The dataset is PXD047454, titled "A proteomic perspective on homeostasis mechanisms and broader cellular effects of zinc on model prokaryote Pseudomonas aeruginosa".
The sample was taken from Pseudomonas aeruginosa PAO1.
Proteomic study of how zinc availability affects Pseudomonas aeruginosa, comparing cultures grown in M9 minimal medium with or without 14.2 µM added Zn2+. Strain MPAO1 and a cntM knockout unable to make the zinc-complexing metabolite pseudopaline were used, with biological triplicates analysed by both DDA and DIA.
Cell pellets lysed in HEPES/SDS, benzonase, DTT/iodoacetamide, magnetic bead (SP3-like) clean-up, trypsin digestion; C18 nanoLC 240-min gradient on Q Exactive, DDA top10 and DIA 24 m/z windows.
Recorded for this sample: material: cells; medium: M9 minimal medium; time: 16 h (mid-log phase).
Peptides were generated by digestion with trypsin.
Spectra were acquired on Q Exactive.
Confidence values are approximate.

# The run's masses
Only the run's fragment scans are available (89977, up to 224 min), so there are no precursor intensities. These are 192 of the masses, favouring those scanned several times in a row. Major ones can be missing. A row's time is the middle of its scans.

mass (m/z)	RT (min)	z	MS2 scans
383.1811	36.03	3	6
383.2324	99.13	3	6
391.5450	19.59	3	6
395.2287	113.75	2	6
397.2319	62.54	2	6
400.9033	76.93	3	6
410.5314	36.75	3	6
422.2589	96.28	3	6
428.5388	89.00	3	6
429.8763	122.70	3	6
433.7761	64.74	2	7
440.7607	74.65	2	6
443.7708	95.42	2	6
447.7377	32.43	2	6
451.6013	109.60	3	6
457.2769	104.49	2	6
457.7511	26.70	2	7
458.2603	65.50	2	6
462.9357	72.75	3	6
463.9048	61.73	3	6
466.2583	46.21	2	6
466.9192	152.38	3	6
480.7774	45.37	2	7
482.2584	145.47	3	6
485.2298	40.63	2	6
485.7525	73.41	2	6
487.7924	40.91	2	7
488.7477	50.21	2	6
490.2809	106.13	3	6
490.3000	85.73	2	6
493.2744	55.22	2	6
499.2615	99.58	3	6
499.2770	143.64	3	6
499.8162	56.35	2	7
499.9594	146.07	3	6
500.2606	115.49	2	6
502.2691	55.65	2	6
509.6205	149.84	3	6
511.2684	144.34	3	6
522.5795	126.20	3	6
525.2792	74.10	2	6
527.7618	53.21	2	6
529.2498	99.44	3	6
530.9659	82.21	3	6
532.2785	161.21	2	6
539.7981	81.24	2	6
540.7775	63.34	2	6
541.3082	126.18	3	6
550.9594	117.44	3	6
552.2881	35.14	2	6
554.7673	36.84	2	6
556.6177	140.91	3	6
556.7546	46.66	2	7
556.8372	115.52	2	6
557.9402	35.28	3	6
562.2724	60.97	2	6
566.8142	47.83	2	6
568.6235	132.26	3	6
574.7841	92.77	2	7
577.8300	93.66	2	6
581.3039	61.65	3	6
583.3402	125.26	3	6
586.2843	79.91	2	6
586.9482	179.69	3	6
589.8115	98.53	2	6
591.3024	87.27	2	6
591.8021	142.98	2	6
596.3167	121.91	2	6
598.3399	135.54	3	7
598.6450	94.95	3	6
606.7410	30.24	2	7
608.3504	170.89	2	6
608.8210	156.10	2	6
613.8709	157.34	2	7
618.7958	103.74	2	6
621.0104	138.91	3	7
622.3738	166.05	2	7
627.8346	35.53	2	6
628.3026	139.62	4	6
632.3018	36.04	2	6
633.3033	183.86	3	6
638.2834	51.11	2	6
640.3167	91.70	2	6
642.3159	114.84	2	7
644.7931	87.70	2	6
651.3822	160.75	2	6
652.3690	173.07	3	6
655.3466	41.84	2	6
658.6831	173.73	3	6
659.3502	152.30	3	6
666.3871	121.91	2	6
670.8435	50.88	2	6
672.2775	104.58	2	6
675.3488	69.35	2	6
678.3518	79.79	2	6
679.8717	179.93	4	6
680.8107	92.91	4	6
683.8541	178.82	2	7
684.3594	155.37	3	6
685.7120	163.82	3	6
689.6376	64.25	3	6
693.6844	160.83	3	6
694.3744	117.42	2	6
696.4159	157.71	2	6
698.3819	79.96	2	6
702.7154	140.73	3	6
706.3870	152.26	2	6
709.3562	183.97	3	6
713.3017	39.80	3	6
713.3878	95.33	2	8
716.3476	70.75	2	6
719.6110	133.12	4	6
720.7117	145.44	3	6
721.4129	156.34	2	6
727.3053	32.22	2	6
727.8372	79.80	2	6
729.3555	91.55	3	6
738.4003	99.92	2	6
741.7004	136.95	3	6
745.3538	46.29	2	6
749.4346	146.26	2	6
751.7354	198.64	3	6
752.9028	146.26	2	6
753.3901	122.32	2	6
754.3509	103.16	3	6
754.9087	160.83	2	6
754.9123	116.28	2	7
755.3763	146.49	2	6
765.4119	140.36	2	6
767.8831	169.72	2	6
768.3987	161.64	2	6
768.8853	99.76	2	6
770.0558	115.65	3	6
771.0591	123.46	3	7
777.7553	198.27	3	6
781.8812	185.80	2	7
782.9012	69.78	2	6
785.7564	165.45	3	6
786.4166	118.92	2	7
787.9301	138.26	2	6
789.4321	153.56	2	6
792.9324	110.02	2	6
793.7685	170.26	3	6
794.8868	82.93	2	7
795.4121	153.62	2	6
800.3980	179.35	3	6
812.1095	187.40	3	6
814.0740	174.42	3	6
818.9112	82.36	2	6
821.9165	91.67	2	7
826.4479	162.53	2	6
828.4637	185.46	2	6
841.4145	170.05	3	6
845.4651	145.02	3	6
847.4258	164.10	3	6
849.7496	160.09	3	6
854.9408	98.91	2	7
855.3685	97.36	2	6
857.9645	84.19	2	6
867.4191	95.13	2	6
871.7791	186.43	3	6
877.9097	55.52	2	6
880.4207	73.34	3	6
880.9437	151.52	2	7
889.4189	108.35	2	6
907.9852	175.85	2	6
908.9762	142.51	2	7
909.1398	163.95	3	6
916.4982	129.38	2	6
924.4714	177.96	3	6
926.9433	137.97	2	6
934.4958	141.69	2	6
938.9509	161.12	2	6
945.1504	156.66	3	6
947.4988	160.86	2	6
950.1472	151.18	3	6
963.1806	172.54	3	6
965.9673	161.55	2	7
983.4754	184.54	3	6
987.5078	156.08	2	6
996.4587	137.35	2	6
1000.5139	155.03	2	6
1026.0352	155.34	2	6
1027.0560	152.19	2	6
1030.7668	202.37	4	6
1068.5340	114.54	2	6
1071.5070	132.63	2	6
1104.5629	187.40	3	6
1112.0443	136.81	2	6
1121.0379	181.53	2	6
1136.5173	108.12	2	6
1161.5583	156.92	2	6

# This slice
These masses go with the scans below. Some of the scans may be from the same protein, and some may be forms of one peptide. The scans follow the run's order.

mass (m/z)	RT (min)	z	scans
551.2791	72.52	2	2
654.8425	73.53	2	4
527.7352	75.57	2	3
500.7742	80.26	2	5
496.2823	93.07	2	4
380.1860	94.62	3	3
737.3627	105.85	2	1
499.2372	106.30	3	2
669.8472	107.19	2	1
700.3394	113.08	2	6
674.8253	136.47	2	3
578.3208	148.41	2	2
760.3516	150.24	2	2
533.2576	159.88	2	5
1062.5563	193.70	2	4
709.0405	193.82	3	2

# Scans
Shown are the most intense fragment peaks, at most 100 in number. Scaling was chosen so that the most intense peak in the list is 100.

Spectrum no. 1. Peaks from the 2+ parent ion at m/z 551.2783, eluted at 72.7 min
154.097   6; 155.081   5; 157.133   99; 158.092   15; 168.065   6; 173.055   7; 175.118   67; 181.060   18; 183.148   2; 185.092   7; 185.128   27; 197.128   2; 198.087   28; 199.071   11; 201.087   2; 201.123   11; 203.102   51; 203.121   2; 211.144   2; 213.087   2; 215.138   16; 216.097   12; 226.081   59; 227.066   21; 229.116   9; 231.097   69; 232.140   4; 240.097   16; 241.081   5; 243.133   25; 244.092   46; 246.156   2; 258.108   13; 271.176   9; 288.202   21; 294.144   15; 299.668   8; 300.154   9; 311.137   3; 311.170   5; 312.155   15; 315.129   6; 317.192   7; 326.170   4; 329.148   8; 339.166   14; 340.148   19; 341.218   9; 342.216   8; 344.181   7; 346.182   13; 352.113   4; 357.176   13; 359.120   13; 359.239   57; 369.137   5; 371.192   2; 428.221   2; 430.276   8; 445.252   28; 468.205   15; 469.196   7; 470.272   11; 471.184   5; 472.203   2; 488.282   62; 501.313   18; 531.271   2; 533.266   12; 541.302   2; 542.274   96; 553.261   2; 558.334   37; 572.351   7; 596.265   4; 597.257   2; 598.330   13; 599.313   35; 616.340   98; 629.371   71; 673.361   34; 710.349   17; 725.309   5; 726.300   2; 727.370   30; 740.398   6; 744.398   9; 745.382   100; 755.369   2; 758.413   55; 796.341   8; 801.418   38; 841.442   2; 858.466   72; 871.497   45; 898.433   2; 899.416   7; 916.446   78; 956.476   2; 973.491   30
Proposed sequence: QDLEQEALR, firm
Protein: NADH-quinone oxidoreductase subunit C/D (nuoC, Q9I0J9)
Matched peaks: 175.118 y1+ +R, 288.202 y2+ +L, 359.239 y3+ +A, 488.282 y4+ +E, 616.340 y5+ +Q, 745.382 y6+ +E, 858.466 y7+ +L, 973.491 y8+ +D, 244.092 b2+ +QD, 357.176 b3+ +L, 158.092 y1-NH3+, 271.176 y2-NH3+, 342.216 y3-NH3+, 470.272 y4-H2O+, 598.330 y5-H2O+, 599.313 y5-NH3+, 299.668 y5-H2O++, 727.370 y6-H2O+, 841.442 y7-NH3+, 226.081 b2-H2O+, 227.066 b2-NH3+, 339.166 b3-H2O+, 340.148 b3-NH3+, 468.205 b4-H2O+, 469.196 b4-NH3+, 596.265 b5-H2O+, 725.309 b6-H2O+, 796.341 b7-H2O+, 216.097 a2+, 542.274 precursor-H2O++, 201.087 internal-EA, 201.123 internal-DL-CO, 215.138 internal-LE-CO, 229.116 internal-DL, 240.097 internal-EQ-H2O, 243.133 internal-LE, 258.108 internal-EQ, 371.192 internal-LEQ
Further peaks fit a co-eluting peptide: AIDGADIVNGR, 2+, precursor 550.79. Ions: 185.128 b2+, 232.140 y2+, 300.154 b3+, 346.182 y3+, 445.252 y4+, 558.334 y5+, 673.361 y6+, 744.398 y7+, 801.418 y8+, 916.446 y9+

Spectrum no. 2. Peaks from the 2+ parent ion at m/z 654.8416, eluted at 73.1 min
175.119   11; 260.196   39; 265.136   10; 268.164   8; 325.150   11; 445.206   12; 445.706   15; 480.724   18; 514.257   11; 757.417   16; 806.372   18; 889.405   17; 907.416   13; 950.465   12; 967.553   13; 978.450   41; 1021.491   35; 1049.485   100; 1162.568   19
Proposed sequence: RLDEYETAALK, firm
Protein: NADH-quinone oxidoreductase subunit C/D (nuoC, Q9I0J9)
Matched peaks: 260.196 y2+ +LK, 514.257 b4+, 806.372 b6+ +YE, 907.416 b7+ +T, 978.450 b8+ +A, 1049.485 b9+ +A, 1162.568 b10+ +L, 1021.491 y9-H2O+, 889.405 b7-H2O+, 445.206 b7-H2O++, 480.724 b8-H2O++

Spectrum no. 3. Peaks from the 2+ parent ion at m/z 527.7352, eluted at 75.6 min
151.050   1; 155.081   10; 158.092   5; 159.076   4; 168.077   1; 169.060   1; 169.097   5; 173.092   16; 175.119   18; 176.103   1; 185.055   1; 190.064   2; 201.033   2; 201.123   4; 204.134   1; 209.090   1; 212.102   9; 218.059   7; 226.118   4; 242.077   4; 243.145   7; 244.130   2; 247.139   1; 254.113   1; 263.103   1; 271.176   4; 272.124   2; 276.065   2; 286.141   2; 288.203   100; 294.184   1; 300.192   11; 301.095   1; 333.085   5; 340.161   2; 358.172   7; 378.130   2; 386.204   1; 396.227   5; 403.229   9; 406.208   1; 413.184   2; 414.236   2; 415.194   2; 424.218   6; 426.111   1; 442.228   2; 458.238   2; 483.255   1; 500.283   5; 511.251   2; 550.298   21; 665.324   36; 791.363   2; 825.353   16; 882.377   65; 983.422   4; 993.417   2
Proposed sequence: ATGC[+57.0215]DFDLR, firm
Protein: NADH-quinone oxidoreductase subunit C/D (nuoC, Q9I0J9)
Matched peaks: 175.119 y1+ +R, 288.203 y2+ +L, 403.229 y3+ +D, 550.298 y4+ +F, 665.324 y5+ +D, 825.353 y6+ +C[+57.0215], 413.184 y6++, 882.377 y7+ +G, 983.422 y8+ +T, 173.092 b2+ +AT, 158.092 y1-NH3+, 271.176 y2-NH3+, 386.204 y3-NH3+, 155.081 b2-H2O+, 212.102 b3-H2O+, 159.076 internal-TG, 190.064 internal-GC[+57.0215]-CO, 218.059 internal-GC[+57.0215], 263.103 internal-DF, 276.065 internal-C[+57.0215]D, 333.085 internal-GC[+57.0215]D, 378.130 internal-DFD

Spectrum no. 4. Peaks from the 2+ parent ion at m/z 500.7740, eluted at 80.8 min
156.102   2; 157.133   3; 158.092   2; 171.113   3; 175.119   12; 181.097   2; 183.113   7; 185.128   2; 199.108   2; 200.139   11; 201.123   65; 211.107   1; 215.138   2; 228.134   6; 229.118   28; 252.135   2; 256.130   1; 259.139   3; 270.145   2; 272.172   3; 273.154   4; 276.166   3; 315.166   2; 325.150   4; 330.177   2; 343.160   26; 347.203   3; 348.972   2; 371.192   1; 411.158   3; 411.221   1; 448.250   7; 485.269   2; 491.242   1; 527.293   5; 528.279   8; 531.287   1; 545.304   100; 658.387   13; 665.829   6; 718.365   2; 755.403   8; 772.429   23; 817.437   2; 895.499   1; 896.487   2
Proposed sequence: DLNLPTATR, firm
Protein: NADH-quinone oxidoreductase subunit C/D (nuoC, Q9I0J9)
Matched peaks: 175.119 y1+ +R, 276.166 y2+ +T, 347.203 y3+ +A, 448.250 y4+ +T, 545.304 y5+ +P, 273.154 y5++, 658.387 y6+ +L, 772.429 y7+ +N, 229.118 b2+ +DL, 343.160 b3+ +N, 158.092 y1-NH3+, 259.139 y2-NH3+, 330.177 y3-NH3+, 527.293 y5-H2O+, 528.279 y5-NH3+, 755.403 y7-NH3+, 211.107 b2-H2O+, 325.150 b3-H2O+, 201.123 a2+, 315.166 a3+, 171.113 internal-PT-CO, 181.097 internal-PT-H2O, 199.108 internal-PT, 200.139 internal-LN-CO, 228.134 internal-LN, 252.135 internal-PTA-H2O, 270.145 internal-PTA, 371.192 internal-PTAT

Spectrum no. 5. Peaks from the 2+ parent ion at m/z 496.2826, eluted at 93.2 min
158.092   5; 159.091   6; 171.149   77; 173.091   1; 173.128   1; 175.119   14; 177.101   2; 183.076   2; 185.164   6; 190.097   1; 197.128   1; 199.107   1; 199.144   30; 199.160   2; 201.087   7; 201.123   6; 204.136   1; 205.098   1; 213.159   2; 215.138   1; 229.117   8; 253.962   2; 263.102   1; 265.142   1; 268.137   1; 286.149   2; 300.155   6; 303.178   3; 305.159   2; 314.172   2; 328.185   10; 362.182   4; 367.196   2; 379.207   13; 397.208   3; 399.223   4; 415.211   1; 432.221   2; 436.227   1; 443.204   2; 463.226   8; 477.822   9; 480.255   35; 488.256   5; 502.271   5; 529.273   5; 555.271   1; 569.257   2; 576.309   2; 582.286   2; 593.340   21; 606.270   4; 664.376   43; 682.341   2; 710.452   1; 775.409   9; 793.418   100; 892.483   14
Proposed sequence: VVEAITGFR, firm
Protein: NADH-quinone oxidoreductase subunit C/D (nuoC, Q9I0J9)
Matched peaks: 175.119 y1+ +R, 379.207 y3+ +GF, 480.255 y4+ +T, 593.340 y5+ +I, 664.376 y6+ +A, 793.418 y7+ +E, 397.208 y7++, 892.483 y8+ +V, 199.144 b2+ +VV, 328.185 b3+ +E, 399.223 b4+ +A, 158.092 y1-NH3+, 305.159 y2-NH3+, 362.182 y3-NH3+, 463.226 y4-NH3+, 576.309 y5-NH3+, 775.409 y7-H2O+, 171.149 a2+, 173.091 internal-EA-CO, 177.101 internal-GF-CO, 183.076 internal-EA-H2O, 197.128 internal-IT-H2O, 201.087 internal-EA, 201.123 internal-VE-CO, 205.098 internal-GF, 215.138 internal-IT, 229.117 internal-VE, 300.155 internal-VEA, 314.172 internal-EAI

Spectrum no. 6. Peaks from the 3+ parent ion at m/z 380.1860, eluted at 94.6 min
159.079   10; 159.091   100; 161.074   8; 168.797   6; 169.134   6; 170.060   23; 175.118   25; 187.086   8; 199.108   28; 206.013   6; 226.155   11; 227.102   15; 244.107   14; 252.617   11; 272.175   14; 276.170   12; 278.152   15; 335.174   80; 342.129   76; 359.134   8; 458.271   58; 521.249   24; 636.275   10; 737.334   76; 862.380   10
Proposed sequence: FKPEDWGMK at M+1, firm
Protein: NADH-quinone oxidoreductase subunit C/D (nuoC, Q9I0J9)
Matched peaks: 278.152 y2+ +MK, 335.174 y3+ +G, 521.249 y4+ +W, 636.275 y5+ +D, 862.380 y7+ +PE, 276.170 b2+ +FK, 252.617 y4-NH3++, 199.108 internal-PE-CO, 226.155 internal-KP, 227.102 internal-PE, 244.107 internal-WG, 342.129 internal-PED, 359.134 internal-DWG, 159.091 W immonium

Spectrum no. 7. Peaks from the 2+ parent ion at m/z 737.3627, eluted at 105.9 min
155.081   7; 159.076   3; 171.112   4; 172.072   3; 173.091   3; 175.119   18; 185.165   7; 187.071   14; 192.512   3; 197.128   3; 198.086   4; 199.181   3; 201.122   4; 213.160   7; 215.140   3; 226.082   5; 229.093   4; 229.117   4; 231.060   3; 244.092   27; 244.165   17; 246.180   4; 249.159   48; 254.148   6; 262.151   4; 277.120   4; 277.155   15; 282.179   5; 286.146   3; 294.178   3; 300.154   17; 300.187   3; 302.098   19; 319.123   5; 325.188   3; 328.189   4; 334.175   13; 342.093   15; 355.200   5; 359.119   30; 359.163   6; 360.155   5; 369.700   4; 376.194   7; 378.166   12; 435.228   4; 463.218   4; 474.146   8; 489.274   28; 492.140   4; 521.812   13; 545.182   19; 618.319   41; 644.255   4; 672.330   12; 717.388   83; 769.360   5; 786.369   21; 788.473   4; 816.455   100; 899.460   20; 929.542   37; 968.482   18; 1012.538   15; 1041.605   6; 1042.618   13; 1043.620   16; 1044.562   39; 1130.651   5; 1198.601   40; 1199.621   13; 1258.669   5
Proposed sequence: ADDQDIVVELNSR, firm
Protein: NADH-quinone oxidoreductase subunit C/D (nuoC, Q9I0J9)
Matched peaks: 175.119 y1+ +R, 262.151 y2+ +S, 376.194 y3+ +N, 489.274 y4+ +L, 618.319 y5+ +E, 717.388 y6+ +V, 816.455 y7+ +V, 929.542 y8+ +I, 1044.562 y9+ +D, 187.071 b2+ +AD, 302.098 b3+ +D, 545.182 b5+ +QD, 359.163 y3-NH3+, 159.076 a2+, 185.165 internal-IV-CO, 201.122 internal-DI-CO, 213.160 internal-IV, 229.117 internal-DI, 231.060 internal-DD, 244.092 internal-DQ, 359.119 internal-DDQ, 474.146 internal-DDQD
Further peaks fit a co-eluting peptide: YLGELLNNGQEPK, 2+, precursor 737.88. Ions: 244.165 y2+, 277.155 b2+, 334.175 b3+, 463.218 b4+, 672.330 y6+, 786.369 y7+, 899.460 y8+, 1012.538 y9+, 1198.601 y11+

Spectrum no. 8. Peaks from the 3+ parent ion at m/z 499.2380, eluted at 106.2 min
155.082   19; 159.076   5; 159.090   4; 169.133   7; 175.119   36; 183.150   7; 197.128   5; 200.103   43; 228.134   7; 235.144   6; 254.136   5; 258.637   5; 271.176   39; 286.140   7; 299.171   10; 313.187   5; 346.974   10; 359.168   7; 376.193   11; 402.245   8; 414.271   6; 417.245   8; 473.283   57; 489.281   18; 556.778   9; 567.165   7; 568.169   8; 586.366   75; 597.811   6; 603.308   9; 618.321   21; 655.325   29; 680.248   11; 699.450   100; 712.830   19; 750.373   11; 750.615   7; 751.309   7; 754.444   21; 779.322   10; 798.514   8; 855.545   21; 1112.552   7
Compared with scan 7, this peptide measures about 21.98 Da heavier. Shared peaks include scan 7's y1+, y3+, y4+ and y5+. Shifted by that mass: that scan's b5+ to 567.165.
Proposed sequence: ADDQDIVVELNSR plus a sodium ion in place of a proton (+21.982 Da), site not determined, good
Protein: NADH-quinone oxidoreductase subunit C/D (nuoC, Q9I0J9)
Matched peaks: 175.119 y1+ +R, 376.193 y3+ +NS, 489.281 y4+ +L, 618.321 y5+ +E, 597.811 y10++, 655.325 y11++ +D, 712.830 y12++ +D, 567.165 b5+, 680.248 b6+ +I, 779.322 b7+ +V, 359.168 y3-NH3+, 159.076 a2+

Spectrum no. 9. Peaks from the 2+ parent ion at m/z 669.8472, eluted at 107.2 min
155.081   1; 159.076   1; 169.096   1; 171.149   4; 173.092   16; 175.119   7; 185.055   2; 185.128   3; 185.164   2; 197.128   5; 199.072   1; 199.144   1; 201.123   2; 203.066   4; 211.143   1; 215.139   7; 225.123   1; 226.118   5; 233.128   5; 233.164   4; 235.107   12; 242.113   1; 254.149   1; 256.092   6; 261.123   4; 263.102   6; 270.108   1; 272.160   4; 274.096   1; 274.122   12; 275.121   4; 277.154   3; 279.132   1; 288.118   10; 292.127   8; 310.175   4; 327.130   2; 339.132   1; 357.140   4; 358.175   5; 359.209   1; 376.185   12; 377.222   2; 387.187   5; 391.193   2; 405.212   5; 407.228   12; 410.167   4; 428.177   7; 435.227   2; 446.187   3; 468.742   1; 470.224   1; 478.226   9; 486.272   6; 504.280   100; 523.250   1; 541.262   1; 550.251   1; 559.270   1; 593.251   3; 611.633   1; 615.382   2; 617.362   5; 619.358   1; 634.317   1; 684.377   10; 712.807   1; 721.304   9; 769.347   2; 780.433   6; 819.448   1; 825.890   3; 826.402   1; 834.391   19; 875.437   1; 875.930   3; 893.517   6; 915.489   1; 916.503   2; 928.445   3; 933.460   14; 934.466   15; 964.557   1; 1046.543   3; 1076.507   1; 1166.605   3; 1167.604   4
Proposed sequence: TADSALYIPPYK, firm
Protein: NADH-quinone oxidoreductase subunit C/D (nuoC, Q9I0J9)
Matched peaks: 310.175 y2+ +YK, 407.228 y3+ +P, 504.280 y4+ +P, 617.362 y5+ +I, 780.433 y6+ +Y, 893.517 y7+ +L, 1166.605 y10+ +DSA, 173.092 b2+ +TA, 288.118 b3+ +D, 446.187 b5+ +SA, 559.270 b6+ +L, 486.272 y4-H2O+, 155.081 b2-H2O+, 270.108 b3-H2O+, 357.140 b4-H2O+, 428.177 b5-H2O+, 541.262 b6-H2O+, 254.149 internal-SAL-H2O, 272.160 internal-SAL, 358.175 internal-PPY, 387.187 internal-DSAL, 1167.604 y10+ 13C

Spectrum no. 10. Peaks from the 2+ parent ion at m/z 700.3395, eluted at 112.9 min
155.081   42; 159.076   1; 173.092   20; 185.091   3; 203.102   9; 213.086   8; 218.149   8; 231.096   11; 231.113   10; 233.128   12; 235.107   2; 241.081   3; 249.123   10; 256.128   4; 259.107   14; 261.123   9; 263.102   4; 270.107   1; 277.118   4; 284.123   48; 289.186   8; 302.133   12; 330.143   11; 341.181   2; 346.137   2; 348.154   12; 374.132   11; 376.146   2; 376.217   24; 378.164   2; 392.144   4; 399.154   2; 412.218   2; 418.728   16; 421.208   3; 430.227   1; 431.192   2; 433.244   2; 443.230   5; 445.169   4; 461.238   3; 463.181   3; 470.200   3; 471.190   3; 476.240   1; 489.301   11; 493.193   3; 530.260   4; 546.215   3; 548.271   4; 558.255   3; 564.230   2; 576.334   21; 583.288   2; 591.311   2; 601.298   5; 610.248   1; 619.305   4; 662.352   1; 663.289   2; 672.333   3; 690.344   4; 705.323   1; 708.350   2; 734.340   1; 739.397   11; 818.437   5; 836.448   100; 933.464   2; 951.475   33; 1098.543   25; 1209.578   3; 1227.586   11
Proposed sequence: ATEFDPYSLSAAK, firm
Protein: NADH-quinone oxidoreductase subunit C/D (nuoC, Q9I0J9)
Matched peaks: 218.149 y2+ +AK, 289.186 y3+ +A, 376.217 y4+ +S, 489.301 y5+ +L, 576.334 y6+ +S, 739.397 y7+ +Y, 836.448 y8+ +P, 418.728 y8++, 951.475 y9+ +D, 476.240 y9++, 1098.543 y10+ +F, 1227.586 y11+ +E, 173.092 b2+ +AT, 302.133 b3+ +E, 564.230 b5+ +FD, 818.437 y8-H2O+, 933.464 y9-H2O+, 1209.578 y11-H2O+, 155.081 b2-H2O+, 284.123 b3-H2O+, 431.192 b4-H2O+, 546.215 b5-H2O+, 159.076 internal-SA, 185.091 internal-DP-CO, 203.102 internal-TE-CO, 213.086 internal-DP, 231.096 internal-TE, 233.128 internal-PY-CO, 235.107 internal-FD-CO, 249.123 internal-EF-CO, 259.107 internal-EF-H2O, 261.123 internal-PY, 263.102 internal-FD, 277.118 internal-EF, 330.143 internal-PYS-H2O, 348.154 internal-PYS, 374.132 internal-EFD-H2O, 378.164 internal-TEF, 392.144 internal-EFD, 461.238 internal-PYSL, 463.181 internal-DPYS, 493.193 internal-TEFD, 548.271 internal-PYSLS, 619.305 internal-PYSLSA

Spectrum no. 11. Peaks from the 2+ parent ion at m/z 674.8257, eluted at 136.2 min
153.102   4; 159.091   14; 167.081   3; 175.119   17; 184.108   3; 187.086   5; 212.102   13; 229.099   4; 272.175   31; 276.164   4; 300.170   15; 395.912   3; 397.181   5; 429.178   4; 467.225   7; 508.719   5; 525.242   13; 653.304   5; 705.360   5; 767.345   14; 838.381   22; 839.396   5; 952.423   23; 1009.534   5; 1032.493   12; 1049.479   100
Proposed sequence: IWPNANWYER, firm
Protein: NADH-quinone oxidoreductase subunit C/D (nuoC, Q9I0J9)
Matched peaks: 175.119 y1+ +R, 467.225 y3+ +YE, 653.304 y4+ +W, 767.345 y5+ +N, 838.381 y6+ +A, 952.423 y7+ +N, 1049.479 y8+ +P, 525.242 y8++, 300.170 b2+ +IW, 272.175 a2+, 184.108 internal-PN-CO, 212.102 internal-PN, 397.181 internal-PNAN, 159.091 W immonium

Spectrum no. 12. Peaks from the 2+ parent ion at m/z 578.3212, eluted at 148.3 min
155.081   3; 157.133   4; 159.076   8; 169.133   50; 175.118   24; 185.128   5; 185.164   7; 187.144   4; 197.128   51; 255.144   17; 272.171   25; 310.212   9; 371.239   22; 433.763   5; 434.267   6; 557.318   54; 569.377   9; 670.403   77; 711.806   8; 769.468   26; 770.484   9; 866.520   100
Proposed sequence: TGMPVLWVPR, firm
Protein: NADH-quinone oxidoreductase subunit C/D (nuoC, Q9I0J9)
Matched peaks: 175.118 y1+ +R, 272.171 y2+ +P, 371.239 y3+ +V, 557.318 y4+ +W, 670.403 y5+ +L, 769.468 y6+ +V, 866.520 y7+ +P, 433.763 y7++, 159.076 b2+ +TG, 255.144 y2-NH3+, 169.133 internal-PV-CO, 197.128 internal-PV, 310.212 internal-PVL

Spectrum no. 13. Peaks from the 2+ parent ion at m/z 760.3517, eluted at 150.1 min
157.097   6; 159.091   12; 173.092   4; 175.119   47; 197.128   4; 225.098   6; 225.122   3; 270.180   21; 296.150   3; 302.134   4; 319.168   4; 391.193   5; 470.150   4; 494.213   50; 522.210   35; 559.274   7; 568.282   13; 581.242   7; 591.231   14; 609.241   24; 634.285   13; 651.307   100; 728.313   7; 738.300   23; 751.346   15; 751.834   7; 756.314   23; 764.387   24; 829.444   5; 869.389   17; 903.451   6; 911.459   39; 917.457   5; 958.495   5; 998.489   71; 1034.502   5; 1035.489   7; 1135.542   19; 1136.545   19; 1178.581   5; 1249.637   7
Proposed sequence: [-17.0265]-QSWHSFIPYTDR, firm
Protein: NADH-quinone oxidoreductase subunit C/D (nuoC, Q9I0J9)
Matched peaks: 175.119 y1+ +R, 391.193 y3+ +TD, 651.307 y5+ +PY, 764.387 y6+ +I, 911.459 y7+ +F, 998.489 y8+ +S, 1135.542 y9+ +H, 568.282 y9++, 522.210 b4+, 609.241 b5+ +S, 756.314 b6+ +F, 869.389 b7+ +I, 634.285 y5-NH3+, 559.274 y9-H2O++, 591.231 b5-H2O+, 738.300 b6-H2O+, 494.213 a4+, 581.242 a5+, 728.313 a6+, 751.346 precursor-H2O++, 751.834 precursor-NH3++, 225.098 internal-HS, 159.091 W immonium, 1136.545 y9+ 13C

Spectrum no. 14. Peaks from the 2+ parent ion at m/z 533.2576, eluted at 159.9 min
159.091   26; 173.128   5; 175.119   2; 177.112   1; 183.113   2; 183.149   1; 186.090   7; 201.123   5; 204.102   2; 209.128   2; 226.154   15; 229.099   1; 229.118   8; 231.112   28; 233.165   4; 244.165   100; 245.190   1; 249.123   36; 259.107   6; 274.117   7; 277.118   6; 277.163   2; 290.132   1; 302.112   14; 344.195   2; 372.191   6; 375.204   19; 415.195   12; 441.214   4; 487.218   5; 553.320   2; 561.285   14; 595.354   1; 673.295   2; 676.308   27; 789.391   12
Proposed sequence: EFLDWMPK, firm
Protein: NADH-quinone oxidoreductase subunit C/D (nuoC, Q9I0J9)
Matched peaks: 244.165 y2+ +PK, 375.204 y3+ +M, 561.285 y4+ +W, 676.308 y5+ +D, 789.391 y6+ +L, 277.118 b2+ +EF, 226.154 y2-H2O+, 259.107 b2-H2O+, 372.191 b3-H2O+, 487.218 b4-H2O+, 673.295 b5-H2O+, 249.123 a2+, 201.123 internal-LD-CO, 229.099 internal-MP, 229.118 internal-LD, 274.117 internal-DW-CO, 302.112 internal-DW, 415.195 internal-LDW, 159.091 W immonium

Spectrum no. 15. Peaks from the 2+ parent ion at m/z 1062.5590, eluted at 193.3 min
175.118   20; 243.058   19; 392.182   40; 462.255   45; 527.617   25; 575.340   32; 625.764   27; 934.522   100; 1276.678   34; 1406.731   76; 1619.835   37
Proposed sequence: IDYLGGVMNNLPYVLSVEK, good
Protein: NADH-quinone oxidoreductase subunit C/D (nuoC, Q9I0J9)
Matched peaks: 462.255 y4+, 575.340 y5+ +L, 934.522 y8+ +PYV, 1406.731 y12+, 1619.835 y15+ +GGV, 392.182 b3+ +IDY

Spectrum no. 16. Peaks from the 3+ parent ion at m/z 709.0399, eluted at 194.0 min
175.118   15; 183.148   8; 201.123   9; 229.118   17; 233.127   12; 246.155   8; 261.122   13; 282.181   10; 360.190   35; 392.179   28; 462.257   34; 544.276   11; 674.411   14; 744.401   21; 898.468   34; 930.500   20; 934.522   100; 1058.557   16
Proposed sequence: IDYLGGVMNNLPYVLSVEK at M+1, good
Protein: NADH-quinone oxidoreductase subunit C/D (nuoC, Q9I0J9)
Matched peaks: 462.257 y4+, 674.411 y6+ +VL, 934.522 y8+ +PY, 229.118 b2+ +ID, 392.179 b3+ +Y, 744.401 y13-H2O++, 544.276 b5-H2O+, 201.123 a2+, 233.127 internal-PY-CO, 261.122 internal-PY, 360.190 internal-PYV

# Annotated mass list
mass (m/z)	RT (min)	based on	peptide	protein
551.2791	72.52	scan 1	QDLEQEALR	nuoC
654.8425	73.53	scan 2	RLDEYETAALK	nuoC
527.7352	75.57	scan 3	ATGC[+57.0215]DFDLR	nuoC
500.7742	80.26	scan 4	DLNLPTATR	nuoC
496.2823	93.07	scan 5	VVEAITGFR	nuoC
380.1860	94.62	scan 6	FKPEDWGMK at M+1	nuoC
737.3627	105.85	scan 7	ADDQDIVVELNSR	nuoC
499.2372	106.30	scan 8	ADDQDIVVELNSR + a sodium ion in place of a proton (+21.982 Da) (site open)	nuoC
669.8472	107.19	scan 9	TADSALYIPPYK	nuoC
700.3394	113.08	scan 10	ATEFDPYSLSAAK	nuoC
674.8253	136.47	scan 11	IWPNANWYER	nuoC
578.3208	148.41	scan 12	TGMPVLWVPR	nuoC
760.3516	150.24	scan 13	[-17.0265]-QSWHSFIPYTDR	nuoC
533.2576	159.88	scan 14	EFLDWMPK	nuoC
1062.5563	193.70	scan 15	IDYLGGVMNNLPYVLSVEK	nuoC
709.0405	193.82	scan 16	IDYLGGVMNNLPYVLSVEK at M+1	nuoC

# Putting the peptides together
- Scans 1, 2, 3, 4, 5, 6, 7, 8, 9, 10, 11, 12, 13, 14, 15 and 16: 14 peptides of NADH-quinone oxidoreductase subunit C/D (nuoC, Q9I0J9). These scans cover residues 2-26, 39-48, 115-133, 171-201, 257-287, 343-351, 376-394 and 425-433 of its 593 residues.